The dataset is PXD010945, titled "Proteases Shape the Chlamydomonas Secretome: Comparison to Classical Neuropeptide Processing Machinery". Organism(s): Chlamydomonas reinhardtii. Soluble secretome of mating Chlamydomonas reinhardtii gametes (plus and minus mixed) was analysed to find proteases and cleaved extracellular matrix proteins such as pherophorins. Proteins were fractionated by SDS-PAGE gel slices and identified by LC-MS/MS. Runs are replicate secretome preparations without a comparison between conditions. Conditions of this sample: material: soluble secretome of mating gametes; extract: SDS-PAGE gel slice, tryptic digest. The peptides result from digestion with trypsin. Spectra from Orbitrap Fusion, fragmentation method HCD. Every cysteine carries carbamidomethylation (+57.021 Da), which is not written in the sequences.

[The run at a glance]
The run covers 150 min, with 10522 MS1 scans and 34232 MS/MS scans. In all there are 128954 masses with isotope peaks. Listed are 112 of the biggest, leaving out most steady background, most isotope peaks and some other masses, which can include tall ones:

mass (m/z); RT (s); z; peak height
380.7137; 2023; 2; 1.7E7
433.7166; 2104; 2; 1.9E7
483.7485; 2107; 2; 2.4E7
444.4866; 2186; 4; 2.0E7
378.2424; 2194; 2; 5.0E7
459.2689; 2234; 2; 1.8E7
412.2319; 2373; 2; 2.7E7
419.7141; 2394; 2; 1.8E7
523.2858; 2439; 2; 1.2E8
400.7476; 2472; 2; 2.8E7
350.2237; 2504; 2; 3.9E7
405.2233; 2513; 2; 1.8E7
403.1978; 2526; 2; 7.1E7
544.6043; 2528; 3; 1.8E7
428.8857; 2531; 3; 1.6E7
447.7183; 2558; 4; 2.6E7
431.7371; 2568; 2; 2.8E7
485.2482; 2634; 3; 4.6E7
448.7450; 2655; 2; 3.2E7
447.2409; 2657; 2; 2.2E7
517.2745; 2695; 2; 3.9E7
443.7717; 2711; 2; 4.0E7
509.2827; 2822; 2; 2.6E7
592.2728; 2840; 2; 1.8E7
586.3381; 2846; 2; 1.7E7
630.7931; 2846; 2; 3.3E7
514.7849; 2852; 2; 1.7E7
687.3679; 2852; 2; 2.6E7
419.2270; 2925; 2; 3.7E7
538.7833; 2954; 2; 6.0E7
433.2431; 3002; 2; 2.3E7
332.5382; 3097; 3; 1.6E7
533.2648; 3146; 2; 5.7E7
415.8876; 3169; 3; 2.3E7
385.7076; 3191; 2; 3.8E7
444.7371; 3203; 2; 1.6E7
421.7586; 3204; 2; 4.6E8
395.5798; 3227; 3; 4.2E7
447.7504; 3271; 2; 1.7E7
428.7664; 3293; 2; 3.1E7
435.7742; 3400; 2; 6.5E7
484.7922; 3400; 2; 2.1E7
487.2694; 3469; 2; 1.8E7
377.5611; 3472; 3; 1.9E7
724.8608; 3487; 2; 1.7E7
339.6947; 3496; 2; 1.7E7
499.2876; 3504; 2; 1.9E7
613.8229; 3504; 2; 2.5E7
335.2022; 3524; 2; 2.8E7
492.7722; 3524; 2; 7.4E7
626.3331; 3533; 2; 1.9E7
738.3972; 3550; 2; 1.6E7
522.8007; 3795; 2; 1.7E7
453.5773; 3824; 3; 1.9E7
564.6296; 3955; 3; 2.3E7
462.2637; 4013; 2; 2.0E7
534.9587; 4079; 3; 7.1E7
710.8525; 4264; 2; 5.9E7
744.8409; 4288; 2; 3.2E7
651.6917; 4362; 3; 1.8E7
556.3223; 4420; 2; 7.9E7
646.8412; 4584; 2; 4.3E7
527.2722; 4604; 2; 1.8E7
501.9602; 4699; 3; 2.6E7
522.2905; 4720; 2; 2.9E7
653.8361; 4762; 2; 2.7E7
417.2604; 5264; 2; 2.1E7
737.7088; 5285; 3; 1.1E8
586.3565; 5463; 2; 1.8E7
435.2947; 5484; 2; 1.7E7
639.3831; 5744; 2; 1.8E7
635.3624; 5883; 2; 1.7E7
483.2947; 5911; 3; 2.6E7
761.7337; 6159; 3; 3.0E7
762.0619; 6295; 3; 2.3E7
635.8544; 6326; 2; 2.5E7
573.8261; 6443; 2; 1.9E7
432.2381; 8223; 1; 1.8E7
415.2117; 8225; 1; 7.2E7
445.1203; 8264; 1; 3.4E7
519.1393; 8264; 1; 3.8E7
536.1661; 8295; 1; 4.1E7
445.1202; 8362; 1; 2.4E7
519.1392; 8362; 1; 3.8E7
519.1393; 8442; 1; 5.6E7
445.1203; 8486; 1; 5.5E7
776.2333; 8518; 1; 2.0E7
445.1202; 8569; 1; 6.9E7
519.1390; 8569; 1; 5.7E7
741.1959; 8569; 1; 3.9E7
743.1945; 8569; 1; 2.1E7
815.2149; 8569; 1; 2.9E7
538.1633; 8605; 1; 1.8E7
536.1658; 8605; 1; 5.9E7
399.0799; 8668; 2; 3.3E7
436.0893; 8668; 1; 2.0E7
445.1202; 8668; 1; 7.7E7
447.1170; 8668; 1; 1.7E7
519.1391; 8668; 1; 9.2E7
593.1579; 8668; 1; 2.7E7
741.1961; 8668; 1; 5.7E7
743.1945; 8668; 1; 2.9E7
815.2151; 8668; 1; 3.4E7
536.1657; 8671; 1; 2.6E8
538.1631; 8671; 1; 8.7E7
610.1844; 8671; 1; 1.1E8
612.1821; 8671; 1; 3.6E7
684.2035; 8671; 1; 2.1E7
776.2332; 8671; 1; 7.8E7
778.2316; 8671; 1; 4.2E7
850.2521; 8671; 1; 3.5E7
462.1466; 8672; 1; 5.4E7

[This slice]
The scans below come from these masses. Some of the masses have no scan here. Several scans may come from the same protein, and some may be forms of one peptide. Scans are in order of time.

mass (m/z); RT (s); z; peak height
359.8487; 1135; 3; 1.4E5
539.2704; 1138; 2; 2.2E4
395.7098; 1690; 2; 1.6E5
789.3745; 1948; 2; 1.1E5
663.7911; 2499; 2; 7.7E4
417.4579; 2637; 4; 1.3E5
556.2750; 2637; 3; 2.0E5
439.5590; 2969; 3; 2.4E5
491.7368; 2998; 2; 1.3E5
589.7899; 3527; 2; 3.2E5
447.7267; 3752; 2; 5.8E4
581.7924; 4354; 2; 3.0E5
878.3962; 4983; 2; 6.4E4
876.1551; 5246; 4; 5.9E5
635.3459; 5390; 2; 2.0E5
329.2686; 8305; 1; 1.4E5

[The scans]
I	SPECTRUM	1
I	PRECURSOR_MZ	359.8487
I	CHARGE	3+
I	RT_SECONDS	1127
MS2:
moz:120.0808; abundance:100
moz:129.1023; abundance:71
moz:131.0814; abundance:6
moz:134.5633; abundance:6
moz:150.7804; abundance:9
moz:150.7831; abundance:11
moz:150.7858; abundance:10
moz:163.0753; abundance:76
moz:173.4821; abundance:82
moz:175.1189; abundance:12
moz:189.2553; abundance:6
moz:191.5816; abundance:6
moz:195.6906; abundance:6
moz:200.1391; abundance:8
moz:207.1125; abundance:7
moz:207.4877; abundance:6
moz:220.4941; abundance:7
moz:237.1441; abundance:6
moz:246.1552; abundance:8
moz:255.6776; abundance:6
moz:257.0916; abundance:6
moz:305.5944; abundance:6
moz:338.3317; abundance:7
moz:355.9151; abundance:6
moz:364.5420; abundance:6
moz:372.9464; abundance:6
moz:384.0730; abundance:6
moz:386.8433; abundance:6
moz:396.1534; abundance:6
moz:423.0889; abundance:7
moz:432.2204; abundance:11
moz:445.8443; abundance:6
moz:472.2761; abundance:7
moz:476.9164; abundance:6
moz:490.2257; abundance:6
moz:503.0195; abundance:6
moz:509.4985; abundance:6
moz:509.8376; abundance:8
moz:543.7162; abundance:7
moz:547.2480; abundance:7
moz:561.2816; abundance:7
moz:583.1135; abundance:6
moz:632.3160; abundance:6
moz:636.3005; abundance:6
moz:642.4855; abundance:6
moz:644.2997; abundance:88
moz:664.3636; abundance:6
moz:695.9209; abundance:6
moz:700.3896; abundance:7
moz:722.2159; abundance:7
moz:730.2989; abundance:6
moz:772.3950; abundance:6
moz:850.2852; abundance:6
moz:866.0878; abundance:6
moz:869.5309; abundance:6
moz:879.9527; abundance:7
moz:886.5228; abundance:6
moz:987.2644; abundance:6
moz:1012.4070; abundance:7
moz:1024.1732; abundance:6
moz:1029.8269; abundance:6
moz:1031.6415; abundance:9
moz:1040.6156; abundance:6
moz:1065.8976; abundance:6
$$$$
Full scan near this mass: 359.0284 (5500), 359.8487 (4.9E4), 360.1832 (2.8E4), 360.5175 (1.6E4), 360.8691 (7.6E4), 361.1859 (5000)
Suggested sequence: FSAKPDQER (confident, 98%)
From: Uncharacterized protein (CHLRE_13g579550v5, A8HTQ3)
Annotation:
y1 +R	175.1189
y3 +QE	432.2204
y4 +D	547.2480
y5 +P	644.2997
y6 +K	772.3950
a2	207.1125
imm. F	120.0808

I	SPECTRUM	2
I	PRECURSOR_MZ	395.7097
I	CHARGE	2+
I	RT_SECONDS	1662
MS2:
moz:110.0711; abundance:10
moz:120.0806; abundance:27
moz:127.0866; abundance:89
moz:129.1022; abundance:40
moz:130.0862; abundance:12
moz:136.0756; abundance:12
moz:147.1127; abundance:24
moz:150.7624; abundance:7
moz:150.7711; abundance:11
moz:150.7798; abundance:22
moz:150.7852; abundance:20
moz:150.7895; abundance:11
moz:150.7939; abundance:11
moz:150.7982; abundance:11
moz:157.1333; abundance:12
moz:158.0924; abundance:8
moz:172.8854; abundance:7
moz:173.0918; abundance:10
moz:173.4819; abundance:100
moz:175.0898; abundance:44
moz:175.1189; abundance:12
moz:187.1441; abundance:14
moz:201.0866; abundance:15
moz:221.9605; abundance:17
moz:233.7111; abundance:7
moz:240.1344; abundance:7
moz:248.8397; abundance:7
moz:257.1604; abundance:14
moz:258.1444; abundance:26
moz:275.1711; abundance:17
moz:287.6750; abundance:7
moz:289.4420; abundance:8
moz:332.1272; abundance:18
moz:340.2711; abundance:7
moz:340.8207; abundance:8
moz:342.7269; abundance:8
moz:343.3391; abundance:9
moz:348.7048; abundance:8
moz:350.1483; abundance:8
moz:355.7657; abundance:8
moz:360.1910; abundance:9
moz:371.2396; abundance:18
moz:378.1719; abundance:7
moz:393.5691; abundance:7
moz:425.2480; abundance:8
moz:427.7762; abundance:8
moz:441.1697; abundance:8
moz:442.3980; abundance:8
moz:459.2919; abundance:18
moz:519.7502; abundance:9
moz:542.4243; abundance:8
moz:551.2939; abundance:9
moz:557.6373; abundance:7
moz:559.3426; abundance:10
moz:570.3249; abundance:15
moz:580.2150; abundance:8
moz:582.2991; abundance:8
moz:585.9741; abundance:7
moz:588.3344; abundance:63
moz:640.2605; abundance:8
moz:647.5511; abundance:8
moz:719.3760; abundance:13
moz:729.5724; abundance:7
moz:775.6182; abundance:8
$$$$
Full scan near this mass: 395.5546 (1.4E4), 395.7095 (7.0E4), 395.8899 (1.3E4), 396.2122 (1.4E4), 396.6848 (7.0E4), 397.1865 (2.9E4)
Suggested sequence: AMEALQK (confident, 99%)
From: alanine--glyoxylate transaminase (CHLRE_06g294650v5, A8JFJ2)
Annotation:
y1 +K	147.1127
y2 +Q	275.1711
y4 +AL	459.2919
y5 +E	588.3344
y6 +M	719.3760
y6++	360.1910
b3 +AME	332.1272
y1-H2O	129.1022
y1-NH3	130.0862
y2-H2O	257.1604
y2-NH3	258.1444
y5-H2O	570.3249
a2	175.0898

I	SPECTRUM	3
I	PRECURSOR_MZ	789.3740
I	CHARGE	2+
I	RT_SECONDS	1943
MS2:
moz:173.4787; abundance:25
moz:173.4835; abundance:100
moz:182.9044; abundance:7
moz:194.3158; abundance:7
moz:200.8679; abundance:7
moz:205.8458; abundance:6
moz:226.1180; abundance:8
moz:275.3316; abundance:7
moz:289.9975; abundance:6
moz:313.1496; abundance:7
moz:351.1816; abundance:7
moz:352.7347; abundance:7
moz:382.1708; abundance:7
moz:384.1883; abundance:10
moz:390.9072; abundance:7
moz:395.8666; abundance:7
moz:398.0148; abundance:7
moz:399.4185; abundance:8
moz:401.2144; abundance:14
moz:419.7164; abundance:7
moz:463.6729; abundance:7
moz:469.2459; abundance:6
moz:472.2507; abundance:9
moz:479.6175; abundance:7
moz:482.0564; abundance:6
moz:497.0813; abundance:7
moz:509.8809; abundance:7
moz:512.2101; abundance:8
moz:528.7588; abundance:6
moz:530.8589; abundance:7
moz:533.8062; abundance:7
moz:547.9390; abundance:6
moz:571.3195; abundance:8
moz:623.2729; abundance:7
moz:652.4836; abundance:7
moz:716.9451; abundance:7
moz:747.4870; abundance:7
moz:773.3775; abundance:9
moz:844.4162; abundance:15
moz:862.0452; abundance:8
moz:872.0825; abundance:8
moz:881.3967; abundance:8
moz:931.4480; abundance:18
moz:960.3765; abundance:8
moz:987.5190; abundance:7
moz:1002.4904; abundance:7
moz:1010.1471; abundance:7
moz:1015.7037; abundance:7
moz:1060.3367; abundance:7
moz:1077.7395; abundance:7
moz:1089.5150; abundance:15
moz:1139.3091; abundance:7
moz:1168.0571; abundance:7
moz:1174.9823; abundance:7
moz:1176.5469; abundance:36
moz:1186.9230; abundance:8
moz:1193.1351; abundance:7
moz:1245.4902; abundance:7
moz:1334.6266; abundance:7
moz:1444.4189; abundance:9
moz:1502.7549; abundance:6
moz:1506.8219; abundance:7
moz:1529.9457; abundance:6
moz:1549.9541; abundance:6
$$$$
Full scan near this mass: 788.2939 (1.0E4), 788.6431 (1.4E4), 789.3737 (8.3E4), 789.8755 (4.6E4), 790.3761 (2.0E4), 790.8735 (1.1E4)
Suggested sequence: none found

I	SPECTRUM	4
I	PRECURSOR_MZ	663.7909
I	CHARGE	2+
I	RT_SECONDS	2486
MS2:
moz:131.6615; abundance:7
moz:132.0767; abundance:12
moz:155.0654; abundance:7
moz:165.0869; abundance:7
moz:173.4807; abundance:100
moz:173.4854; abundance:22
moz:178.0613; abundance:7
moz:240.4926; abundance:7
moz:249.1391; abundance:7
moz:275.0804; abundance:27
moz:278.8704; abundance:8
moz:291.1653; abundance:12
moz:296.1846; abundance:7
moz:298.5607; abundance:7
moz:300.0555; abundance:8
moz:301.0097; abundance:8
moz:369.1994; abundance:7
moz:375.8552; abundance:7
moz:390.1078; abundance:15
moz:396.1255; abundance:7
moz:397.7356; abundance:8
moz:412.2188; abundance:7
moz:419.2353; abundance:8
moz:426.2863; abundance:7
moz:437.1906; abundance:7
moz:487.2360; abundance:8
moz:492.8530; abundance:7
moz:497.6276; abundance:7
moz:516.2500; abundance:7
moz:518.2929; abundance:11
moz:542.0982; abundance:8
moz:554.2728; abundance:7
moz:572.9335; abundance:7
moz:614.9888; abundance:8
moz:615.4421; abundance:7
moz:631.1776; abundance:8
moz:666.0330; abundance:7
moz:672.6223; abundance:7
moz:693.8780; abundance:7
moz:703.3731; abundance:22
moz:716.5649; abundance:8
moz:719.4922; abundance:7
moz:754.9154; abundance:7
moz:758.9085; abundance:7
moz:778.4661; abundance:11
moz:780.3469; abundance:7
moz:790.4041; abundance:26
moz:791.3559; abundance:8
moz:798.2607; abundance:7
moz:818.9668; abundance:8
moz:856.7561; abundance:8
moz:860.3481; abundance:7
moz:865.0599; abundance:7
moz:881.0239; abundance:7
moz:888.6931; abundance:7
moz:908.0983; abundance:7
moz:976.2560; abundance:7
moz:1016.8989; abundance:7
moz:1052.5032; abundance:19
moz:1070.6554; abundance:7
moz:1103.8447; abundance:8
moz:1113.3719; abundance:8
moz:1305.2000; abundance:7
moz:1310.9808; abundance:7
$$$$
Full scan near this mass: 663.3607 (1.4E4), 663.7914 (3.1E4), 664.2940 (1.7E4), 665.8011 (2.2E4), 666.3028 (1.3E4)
Suggested sequence: NCDFSGQNLSGK (confident, 99%)
From: Uncharacterized protein (CHLRE_16g655150v5, A0A2K3CT48)
Annotation:
y3 +SGK	291.1653
y5 +NL	518.2929
y7 +GQ	703.3731
y8 +S	790.4041
y10 +DF	1052.5032
b2 +NC	275.0804
b3 +D	390.1078

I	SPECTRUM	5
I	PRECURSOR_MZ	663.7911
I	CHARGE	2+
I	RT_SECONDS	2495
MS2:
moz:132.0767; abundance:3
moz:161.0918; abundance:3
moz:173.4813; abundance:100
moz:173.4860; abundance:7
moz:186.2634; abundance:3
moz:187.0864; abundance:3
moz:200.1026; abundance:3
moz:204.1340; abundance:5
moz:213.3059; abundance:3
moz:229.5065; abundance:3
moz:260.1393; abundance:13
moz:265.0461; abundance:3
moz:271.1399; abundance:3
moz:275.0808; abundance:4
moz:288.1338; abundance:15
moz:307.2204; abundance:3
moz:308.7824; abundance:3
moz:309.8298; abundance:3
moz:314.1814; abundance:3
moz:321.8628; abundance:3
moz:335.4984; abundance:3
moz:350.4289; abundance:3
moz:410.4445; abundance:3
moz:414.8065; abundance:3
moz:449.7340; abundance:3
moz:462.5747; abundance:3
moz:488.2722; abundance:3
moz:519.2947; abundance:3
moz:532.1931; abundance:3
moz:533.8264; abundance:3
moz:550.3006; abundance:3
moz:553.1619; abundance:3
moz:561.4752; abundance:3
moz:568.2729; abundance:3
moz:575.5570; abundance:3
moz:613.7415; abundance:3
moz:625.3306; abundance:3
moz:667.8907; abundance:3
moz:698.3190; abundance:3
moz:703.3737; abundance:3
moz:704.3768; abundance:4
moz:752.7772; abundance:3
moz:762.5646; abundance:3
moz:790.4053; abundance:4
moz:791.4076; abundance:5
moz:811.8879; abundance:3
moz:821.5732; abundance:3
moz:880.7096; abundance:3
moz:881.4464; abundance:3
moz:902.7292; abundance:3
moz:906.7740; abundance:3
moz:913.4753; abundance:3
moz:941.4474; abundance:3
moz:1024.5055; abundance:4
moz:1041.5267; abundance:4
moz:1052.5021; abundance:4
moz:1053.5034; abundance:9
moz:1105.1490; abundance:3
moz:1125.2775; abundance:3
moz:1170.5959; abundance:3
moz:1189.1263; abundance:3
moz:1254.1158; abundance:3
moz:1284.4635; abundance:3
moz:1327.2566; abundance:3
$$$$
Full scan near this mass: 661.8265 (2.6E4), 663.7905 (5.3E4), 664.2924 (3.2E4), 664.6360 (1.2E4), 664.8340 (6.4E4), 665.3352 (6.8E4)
Same precursor as scan 4 and at about the same time. Shared peaks include scan 4's b2, y7, y8 and y10.
Suggested sequence: NCDFSGQNLSGK (probable, 90%)
From: Uncharacterized protein (CHLRE_16g655150v5, A0A2K3CT48)
Annotation:
y2 +GK	204.1340
y7	703.3737
y8 +S	790.4053
y10 +DF	1052.5021
b2 +NC	275.0808

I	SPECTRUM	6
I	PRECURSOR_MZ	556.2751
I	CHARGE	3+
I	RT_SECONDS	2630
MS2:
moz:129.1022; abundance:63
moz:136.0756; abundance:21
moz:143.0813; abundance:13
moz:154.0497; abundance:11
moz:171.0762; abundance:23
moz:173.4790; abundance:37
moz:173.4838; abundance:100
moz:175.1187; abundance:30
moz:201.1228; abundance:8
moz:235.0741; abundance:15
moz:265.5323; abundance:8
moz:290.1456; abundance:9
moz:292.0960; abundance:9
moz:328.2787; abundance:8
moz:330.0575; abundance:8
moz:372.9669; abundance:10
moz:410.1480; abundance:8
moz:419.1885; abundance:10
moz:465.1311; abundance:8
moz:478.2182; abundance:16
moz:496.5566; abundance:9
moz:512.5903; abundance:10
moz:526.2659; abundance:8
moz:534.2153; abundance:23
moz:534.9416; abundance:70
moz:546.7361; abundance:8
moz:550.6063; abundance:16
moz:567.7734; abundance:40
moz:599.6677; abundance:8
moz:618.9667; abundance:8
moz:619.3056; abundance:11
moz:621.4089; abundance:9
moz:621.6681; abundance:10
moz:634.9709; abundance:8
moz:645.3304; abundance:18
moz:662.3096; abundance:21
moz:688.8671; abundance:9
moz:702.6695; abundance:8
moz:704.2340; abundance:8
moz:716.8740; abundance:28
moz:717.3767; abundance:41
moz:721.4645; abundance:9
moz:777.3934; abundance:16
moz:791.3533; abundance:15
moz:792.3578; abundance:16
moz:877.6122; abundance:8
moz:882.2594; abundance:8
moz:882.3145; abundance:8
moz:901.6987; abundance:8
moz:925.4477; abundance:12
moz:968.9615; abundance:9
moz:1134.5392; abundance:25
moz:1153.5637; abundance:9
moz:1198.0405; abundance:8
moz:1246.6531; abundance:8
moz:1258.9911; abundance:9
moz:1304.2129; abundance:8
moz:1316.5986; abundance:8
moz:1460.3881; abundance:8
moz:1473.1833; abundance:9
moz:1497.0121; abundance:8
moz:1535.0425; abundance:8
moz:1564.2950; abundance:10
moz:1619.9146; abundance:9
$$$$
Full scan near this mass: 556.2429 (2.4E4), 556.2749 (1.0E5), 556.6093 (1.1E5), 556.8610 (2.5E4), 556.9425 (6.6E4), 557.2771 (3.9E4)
Suggested sequence: SM[Oxidation]GLKPFVEKDEDR (confident, 99%)
From: alanine--glyoxylate transaminase (CHLRE_06g294650v5, A8JFJ2)
Annotation:
y1 +R	175.1187
y2 +D	290.1456
y3 +E	419.1885
y4 +D	534.2153
y5 +K	662.3096
y6 +E	791.3533
y9 +PFV	1134.5392
y9++	567.7734
y12++ +GLK	716.8740
b2 +SM[Oxidation]	235.0741
b3 +G	292.0960
b7	777.3934
b2-CH4SO	171.0762
precursor-CH4SO+++	534.9416
y12++ isotope	717.3767

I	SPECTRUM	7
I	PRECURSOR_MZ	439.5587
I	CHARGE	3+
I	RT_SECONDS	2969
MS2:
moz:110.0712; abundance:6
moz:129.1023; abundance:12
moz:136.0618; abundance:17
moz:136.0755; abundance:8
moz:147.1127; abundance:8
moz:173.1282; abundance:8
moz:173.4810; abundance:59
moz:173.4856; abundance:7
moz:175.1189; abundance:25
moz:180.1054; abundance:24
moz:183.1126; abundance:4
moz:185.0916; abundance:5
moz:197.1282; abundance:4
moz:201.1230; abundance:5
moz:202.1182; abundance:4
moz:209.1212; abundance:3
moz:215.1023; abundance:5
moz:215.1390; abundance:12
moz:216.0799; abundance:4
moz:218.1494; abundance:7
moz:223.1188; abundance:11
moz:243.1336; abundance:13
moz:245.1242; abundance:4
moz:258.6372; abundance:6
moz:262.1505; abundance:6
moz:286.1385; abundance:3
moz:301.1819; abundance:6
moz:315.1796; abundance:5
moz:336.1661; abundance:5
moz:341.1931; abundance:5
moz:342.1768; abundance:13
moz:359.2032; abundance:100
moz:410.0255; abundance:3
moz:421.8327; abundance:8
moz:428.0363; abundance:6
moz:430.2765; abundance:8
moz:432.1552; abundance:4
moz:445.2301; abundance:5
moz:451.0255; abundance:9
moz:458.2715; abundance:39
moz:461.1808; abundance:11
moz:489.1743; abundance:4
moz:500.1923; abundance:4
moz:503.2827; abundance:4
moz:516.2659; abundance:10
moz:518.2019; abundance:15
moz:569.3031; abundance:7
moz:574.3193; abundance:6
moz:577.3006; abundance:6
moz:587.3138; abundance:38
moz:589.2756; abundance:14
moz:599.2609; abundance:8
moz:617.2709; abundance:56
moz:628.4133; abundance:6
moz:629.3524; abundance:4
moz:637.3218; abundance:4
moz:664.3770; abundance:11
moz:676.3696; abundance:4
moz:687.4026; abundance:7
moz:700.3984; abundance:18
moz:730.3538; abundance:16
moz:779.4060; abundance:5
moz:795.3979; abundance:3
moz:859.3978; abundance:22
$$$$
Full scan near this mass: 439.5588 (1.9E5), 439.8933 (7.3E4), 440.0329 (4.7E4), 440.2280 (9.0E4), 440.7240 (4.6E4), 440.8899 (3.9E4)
Suggested sequence: KGCDGVLEVPSR (confident, 99%)
From: alanine--glyoxylate transaminase (CHLRE_06g294650v5, A8JFJ2)
Annotation:
y1 +R	175.1189
y2 +S	262.1505
y3 +P	359.2032
y3++	180.1054
y4 +V	458.2715
y5 +E	587.3138
y6 +L	700.3984
b4	461.1808
b5 +G	518.2019
b6 +V	617.2709
b7 +L	730.3538
b8 +E	859.3978
y2-NH3	245.1242
y3-H2O	341.1931
y3-NH3	342.1768
y5-H2O	569.3031
b5-H2O	500.1923
b6-H2O	599.2609
a6	589.2756
PS internal	185.0916
VP internal	197.1282
LE-CO internal	215.1390
LE internal	243.1336
CDGV internal	432.1552

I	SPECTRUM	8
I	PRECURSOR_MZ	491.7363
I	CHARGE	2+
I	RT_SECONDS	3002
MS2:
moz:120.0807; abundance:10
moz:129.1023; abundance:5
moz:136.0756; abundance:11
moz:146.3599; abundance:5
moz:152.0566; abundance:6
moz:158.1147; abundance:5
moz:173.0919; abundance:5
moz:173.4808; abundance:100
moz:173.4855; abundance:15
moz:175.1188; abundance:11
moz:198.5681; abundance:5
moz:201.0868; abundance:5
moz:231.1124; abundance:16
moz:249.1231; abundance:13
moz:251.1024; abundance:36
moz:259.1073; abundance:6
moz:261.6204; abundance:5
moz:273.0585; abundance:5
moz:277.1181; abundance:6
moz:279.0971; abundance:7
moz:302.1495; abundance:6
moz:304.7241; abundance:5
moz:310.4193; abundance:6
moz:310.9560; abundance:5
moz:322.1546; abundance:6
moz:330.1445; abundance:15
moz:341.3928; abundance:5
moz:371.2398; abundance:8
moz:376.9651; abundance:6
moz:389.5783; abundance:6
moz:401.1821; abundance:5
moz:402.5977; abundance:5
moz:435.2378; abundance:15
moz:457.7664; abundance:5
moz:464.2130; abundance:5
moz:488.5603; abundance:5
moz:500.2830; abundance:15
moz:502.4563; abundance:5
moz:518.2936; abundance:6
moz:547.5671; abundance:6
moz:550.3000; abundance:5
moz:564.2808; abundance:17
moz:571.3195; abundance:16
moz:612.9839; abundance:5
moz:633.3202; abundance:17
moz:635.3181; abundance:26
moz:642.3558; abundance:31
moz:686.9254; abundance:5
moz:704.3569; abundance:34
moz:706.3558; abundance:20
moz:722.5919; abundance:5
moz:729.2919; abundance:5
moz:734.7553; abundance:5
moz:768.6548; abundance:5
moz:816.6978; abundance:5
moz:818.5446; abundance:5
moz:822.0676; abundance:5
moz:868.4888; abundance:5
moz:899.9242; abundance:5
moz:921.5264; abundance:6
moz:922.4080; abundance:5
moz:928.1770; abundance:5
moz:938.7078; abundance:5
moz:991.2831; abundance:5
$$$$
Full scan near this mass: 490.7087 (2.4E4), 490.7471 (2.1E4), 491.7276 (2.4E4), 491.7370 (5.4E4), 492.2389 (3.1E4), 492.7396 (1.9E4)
Suggested sequence: EFAAEIM[Oxidation]R (confident, 99%)
From: Uncharacterized protein (CHLRE_13g579550v5, A8HTQ3)
Annotation:
y1 +R	175.1188
y2 +M[Oxidation]	322.1546
y3 +I	435.2378
y4 +E	564.2808
y5 +A	635.3181
y6 +A	706.3558
b2 +EF	277.1181
y3-CH4SO	371.2398
y4-CH4SO	500.2830
y5-CH4SO	571.3195
y6-CH4SO	642.3558
b2-H2O	259.1073
b3-H2O	330.1445
b4-H2O	401.1821
a2	249.1231
imm. F	120.0807

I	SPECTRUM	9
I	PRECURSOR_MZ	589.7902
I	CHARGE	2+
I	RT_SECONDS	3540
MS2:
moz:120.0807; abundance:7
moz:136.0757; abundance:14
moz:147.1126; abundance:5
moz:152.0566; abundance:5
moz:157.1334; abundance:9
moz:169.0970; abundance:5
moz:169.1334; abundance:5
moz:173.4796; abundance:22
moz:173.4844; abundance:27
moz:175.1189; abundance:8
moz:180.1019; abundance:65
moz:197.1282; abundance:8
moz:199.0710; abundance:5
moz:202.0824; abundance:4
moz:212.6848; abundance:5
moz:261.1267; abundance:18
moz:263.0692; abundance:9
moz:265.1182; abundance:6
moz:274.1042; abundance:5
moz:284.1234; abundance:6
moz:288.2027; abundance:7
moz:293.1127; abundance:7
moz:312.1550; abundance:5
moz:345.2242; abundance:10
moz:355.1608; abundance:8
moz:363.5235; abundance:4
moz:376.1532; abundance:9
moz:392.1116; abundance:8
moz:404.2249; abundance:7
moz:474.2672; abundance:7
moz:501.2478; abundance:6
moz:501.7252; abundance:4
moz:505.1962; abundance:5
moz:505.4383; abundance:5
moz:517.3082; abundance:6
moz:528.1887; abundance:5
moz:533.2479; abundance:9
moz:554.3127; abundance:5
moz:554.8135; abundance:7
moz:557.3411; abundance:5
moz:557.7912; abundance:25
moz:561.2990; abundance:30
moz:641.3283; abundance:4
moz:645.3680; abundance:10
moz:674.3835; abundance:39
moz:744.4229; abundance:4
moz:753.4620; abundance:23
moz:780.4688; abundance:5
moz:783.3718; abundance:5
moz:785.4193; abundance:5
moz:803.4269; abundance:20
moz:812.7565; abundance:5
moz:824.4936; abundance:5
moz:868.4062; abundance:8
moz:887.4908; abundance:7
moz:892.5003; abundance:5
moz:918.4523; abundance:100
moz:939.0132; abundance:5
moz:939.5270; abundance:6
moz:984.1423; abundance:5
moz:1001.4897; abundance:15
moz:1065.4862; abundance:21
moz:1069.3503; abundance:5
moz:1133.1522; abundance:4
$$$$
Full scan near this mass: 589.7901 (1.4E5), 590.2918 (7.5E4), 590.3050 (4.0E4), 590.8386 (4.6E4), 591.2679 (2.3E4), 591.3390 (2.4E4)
Suggested sequence: IM[Oxidation]DELSEGLR (confident, 99%)
From: alanine--glyoxylate transaminase (CHLRE_06g294650v5, A8JFJ2)
Annotation:
y1 +R	175.1189
y2 +L	288.2027
y3 +G	345.2242
y4 +E	474.2672
y5 +S	561.2990
y6 +L	674.3835
y7 +E	803.4269
y8 +D	918.4523
y9 +M[Oxidation]	1065.4862
y9++	533.2479
b2 +IM[Oxidation]	261.1267
b3 +D	376.1532
b4 +E	505.1962
y7-H2O	785.4193
y9-CH4SO	1001.4897
y9-CH4SO++	501.2478
b2-CH4SO	197.1282
b3-CH4SO	312.1550
precursor-CH4SO++	557.7912
SEG internal	274.1042
M[Oxidation]DE internal	392.1116

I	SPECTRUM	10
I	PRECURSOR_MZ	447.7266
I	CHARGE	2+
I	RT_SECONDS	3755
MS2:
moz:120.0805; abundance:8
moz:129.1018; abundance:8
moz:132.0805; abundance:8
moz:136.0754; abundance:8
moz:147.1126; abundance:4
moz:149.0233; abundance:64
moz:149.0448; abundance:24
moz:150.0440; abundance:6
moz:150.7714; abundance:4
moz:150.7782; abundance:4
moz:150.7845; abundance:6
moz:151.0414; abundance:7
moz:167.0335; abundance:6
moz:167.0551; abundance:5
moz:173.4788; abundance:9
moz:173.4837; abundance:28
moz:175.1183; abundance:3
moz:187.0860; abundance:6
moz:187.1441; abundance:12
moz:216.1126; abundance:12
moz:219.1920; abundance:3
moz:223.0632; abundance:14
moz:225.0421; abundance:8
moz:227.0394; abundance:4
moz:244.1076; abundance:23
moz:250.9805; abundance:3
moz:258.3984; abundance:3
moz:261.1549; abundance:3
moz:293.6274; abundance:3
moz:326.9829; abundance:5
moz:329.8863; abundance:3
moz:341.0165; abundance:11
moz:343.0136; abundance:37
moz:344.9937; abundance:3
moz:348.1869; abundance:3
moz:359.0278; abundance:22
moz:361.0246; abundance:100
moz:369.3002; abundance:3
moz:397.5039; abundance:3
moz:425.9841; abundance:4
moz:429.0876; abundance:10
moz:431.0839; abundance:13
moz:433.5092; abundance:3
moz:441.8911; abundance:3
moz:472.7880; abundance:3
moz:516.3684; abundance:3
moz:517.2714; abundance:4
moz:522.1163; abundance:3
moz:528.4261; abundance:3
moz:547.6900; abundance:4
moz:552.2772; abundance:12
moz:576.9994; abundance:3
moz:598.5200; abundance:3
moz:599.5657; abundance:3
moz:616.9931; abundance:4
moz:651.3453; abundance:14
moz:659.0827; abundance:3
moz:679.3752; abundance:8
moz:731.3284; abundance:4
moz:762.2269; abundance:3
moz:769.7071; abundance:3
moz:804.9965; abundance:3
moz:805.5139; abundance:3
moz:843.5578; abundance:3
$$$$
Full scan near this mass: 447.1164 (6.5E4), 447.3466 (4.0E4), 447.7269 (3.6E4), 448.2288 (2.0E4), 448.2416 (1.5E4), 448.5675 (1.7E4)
Suggested sequence: GWVGFSNK (probable, 90%)
From: Starch synthase, chloroplastic/amyloplastic (CHLRE_03g185250v5, A0A2K3DXZ8)
Annotation:
y1 +K	147.1126
y2 +N	261.1549
y3 +S	348.1869
y5 +GF	552.2772
y6 +V	651.3453
b2 +GW	244.1076
y1-H2O	129.1018
a2	216.1126
imm. F	120.0805

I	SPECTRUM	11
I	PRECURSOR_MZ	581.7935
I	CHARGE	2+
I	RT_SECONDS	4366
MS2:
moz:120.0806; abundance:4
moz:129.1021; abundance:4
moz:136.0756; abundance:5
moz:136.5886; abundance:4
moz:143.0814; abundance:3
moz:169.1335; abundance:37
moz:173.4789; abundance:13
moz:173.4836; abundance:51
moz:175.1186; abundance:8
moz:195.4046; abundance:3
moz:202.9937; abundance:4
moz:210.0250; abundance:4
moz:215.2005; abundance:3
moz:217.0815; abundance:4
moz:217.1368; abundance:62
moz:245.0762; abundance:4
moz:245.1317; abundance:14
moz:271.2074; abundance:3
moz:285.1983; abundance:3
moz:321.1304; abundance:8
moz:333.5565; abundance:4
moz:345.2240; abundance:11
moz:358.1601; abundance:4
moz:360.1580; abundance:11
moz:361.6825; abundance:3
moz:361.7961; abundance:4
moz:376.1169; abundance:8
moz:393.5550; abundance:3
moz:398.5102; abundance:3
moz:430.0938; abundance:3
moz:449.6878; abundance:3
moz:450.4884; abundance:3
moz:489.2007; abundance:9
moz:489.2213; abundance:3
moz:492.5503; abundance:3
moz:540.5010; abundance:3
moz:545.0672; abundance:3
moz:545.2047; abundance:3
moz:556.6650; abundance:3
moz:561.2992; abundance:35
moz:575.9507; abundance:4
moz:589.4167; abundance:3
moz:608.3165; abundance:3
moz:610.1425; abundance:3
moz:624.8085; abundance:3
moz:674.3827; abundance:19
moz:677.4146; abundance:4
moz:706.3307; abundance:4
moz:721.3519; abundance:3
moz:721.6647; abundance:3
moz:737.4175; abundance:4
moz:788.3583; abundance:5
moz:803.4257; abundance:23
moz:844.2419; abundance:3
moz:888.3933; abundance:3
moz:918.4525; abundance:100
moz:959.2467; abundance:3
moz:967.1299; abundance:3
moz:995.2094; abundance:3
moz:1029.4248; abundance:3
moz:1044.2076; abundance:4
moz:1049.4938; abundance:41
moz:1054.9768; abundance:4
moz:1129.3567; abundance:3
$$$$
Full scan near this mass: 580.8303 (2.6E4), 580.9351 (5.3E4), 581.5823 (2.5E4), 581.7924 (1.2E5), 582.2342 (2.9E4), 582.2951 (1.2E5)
Relative to scan 9, this peptide measures about 15.99 Da lighter. The peaks in common include that scan's y1, y3, y5, y6, y7 and y8. Moved by the same mass: scan 9's b2 to 245.1317, b3 to 360.1580, b4 to 489.2007, y9 to 1049.4938.
Suggested sequence: IMDELSEGLR (confident, 99%)
From: alanine--glyoxylate transaminase (CHLRE_06g294650v5, A8JFJ2)
Annotation:
y1 +R	175.1186
y3 +GL	345.2240
y5 +SE	561.2992
y6 +L	674.3827
y7 +E	803.4257
y8 +D	918.4525
y9 +M	1049.4938
b2 +IM	245.1317
b3 +D	360.1580
b4 +E	489.2007
a2	217.1368
SE internal	217.0815
DE internal	245.0762
DEL internal	358.1601
MDE internal	376.1169

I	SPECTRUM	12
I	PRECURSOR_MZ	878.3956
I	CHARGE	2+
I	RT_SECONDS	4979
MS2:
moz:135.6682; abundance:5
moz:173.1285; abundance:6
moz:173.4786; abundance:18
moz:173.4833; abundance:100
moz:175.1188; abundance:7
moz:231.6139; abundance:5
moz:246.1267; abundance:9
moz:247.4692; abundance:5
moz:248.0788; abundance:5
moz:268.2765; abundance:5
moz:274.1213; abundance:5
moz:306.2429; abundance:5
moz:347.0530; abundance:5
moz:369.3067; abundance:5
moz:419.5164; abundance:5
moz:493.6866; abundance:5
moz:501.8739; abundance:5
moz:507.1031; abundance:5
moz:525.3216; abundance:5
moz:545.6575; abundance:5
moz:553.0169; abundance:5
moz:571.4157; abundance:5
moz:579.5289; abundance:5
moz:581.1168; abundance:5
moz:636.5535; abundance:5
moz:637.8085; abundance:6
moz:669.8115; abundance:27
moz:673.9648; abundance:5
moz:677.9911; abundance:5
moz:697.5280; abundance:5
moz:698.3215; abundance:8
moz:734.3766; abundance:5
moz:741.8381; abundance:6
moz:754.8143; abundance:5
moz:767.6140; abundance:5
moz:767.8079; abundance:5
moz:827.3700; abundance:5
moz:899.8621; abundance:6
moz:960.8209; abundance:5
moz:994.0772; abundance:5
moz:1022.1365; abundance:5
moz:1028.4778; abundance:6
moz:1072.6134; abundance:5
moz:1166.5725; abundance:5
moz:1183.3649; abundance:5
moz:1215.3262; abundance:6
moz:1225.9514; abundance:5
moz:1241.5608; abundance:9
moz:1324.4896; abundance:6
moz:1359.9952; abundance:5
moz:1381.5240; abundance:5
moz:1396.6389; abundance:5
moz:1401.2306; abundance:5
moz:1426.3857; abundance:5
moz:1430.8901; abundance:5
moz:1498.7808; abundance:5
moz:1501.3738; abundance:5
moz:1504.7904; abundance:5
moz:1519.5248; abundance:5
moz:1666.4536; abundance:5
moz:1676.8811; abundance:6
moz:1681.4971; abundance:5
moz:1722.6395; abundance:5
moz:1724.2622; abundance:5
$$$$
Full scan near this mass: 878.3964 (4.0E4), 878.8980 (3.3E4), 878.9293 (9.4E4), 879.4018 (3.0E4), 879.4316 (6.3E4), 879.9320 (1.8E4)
Suggested sequence: CLSGPPGASPFFM[Oxidation]SER (probable, 90%)
From: alanine--glyoxylate transaminase (CHLRE_06g294650v5, A8JFJ2)
Annotation:
y1 +R	175.1188
y11	1241.5608
y12++ +P	669.8115
y13++ +G	698.3215
y14++ +S	741.8381
b2 +CL	274.1213
b9	827.3700
y12-CH4SO++	637.8085
a2	246.1267

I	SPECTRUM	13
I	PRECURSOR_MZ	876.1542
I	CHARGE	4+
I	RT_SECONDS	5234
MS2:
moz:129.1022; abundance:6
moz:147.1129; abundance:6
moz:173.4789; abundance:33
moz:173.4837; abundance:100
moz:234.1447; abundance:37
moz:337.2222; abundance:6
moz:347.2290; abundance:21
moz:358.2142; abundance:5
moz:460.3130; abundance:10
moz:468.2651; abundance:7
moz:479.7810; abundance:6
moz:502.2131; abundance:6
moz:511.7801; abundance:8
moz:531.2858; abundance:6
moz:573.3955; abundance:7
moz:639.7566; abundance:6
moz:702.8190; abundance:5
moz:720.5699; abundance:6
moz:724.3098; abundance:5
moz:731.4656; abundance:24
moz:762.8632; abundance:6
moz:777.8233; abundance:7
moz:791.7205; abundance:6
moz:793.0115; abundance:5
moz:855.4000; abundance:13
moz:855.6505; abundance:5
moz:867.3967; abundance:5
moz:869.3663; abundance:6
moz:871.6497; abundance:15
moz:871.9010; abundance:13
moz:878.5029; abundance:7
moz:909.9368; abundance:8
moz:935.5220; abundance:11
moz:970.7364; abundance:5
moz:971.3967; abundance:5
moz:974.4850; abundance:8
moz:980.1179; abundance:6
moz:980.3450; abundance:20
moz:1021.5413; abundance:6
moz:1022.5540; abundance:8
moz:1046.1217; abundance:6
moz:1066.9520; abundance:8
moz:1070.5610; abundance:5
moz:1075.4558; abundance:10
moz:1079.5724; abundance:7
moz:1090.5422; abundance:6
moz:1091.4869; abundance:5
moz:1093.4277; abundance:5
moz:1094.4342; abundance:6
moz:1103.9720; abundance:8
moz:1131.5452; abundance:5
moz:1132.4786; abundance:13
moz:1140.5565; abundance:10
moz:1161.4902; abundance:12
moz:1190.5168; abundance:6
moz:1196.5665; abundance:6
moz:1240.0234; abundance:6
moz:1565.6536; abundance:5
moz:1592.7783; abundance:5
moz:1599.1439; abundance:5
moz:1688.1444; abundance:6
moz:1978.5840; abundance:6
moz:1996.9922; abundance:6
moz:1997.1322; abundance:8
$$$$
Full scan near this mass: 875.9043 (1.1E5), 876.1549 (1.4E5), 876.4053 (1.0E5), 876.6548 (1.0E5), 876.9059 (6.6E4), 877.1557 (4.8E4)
Suggested sequence: unassigned

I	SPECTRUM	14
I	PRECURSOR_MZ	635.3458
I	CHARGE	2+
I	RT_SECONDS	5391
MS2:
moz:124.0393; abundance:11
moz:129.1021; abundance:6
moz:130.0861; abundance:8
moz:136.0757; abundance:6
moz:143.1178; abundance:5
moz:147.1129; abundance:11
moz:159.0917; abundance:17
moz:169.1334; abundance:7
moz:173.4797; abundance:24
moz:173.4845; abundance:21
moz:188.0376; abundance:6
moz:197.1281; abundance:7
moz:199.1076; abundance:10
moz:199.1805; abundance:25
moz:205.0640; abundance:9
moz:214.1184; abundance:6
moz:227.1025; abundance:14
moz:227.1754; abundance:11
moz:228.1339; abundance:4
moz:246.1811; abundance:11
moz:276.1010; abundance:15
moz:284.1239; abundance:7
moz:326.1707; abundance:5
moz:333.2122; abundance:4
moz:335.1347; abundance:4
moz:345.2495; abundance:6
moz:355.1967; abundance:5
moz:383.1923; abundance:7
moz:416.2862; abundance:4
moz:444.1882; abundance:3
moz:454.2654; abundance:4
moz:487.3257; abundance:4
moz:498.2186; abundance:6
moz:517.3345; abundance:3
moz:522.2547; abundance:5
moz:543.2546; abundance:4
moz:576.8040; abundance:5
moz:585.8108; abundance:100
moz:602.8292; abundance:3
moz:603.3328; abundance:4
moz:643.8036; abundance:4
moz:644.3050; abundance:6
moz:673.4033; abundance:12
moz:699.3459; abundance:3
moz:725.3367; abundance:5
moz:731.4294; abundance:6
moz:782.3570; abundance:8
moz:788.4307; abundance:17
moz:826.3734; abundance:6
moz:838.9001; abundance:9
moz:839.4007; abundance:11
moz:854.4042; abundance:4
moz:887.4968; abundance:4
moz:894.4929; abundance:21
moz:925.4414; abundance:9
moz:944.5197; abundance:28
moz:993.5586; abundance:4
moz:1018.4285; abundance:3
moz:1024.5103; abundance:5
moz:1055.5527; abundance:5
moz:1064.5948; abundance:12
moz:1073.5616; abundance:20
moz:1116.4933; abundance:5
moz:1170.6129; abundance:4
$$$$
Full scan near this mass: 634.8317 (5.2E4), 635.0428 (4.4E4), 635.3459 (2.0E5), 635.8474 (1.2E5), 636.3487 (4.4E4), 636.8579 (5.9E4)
Suggested sequence: VPEGVDWAAVVK (confident, 99%)
From: alanine--glyoxylate transaminase (CHLRE_06g294650v5, A8JFJ2)
Annotation:
y1 +K	147.1129
y2 +V	246.1811
y3 +V	345.2495
y4 +A	416.2862
y5 +A	487.3257
y6 +W	673.4033
y7 +D	788.4307
y8 +V	887.4968
y9 +G	944.5197
y10 +E	1073.5616
y11 +P	1170.6129
y11++	585.8108
b2 +VP	197.1281
b3 +E	326.1707
b4 +G	383.1923
b8	854.4042
b9 +A	925.4414
b10 +V	1024.5103
y1-H2O	129.1021
y1-NH3	130.0861
y10-H2O	1055.5527
y11-H2O++	576.8040
a2	169.1334
a4	355.1967
PE-CO internal	199.1076
PE internal	227.1025
PEG internal	284.1239
DWAA internal	444.1882
PEGVD internal	498.2186
imm. W	159.0917

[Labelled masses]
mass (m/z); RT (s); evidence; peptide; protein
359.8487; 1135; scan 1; FSAKPDQER; Uncharacterized protein (A8HTQ3)
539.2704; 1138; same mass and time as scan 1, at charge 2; FSAKPDQER; Uncharacterized protein (A8HTQ3)
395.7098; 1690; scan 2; AMEALQK; alanine--glyoxylate transaminase (A8JFJ2)
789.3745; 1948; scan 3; unlabelled; -
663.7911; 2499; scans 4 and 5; NCDFSGQNLSGK; Uncharacterized protein (A0A2K3CT48)
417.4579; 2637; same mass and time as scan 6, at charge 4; SM[Oxidation]GLKPFVEKDEDR; alanine--glyoxylate transaminase (A8JFJ2)
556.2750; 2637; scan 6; SM[Oxidation]GLKPFVEKDEDR; alanine--glyoxylate transaminase (A8JFJ2)
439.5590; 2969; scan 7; KGCDGVLEVPSR; alanine--glyoxylate transaminase (A8JFJ2)
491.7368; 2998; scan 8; EFAAEIM[Oxidation]R; Uncharacterized protein (A8HTQ3)
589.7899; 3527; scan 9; IM[Oxidation]DELSEGLR; alanine--glyoxylate transaminase (A8JFJ2)
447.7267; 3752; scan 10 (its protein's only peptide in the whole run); GWVGFSNK; Starch synthase, chloroplastic/amyloplastic (A0A2K3DXZ8) (rests on one peptide)
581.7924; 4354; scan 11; IMDELSEGLR; alanine--glyoxylate transaminase (A8JFJ2)
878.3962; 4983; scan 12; CLSGPPGASPFFM[Oxidation]SER; alanine--glyoxylate transaminase (A8JFJ2)
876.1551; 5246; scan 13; unlabelled; -
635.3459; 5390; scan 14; VPEGVDWAAVVK; alanine--glyoxylate transaminase (A8JFJ2)
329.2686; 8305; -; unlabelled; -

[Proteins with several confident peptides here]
- Scans 1 and 8: 2 peptides of Uncharacterized protein (CHLRE_13g579550v5, A8HTQ3). These scans cover residues 70-77 and 142-150 of its 246 residues.
- Scans 2, 6, 7, 9, 11, 12 and 14: 6 peptides of alanine--glyoxylate transaminase (CHLRE_06g294650v5, A8JFJ2). These scans cover residues 45-56, 89-98, 243-265, 336-349 and 358-369 of its 422 residues.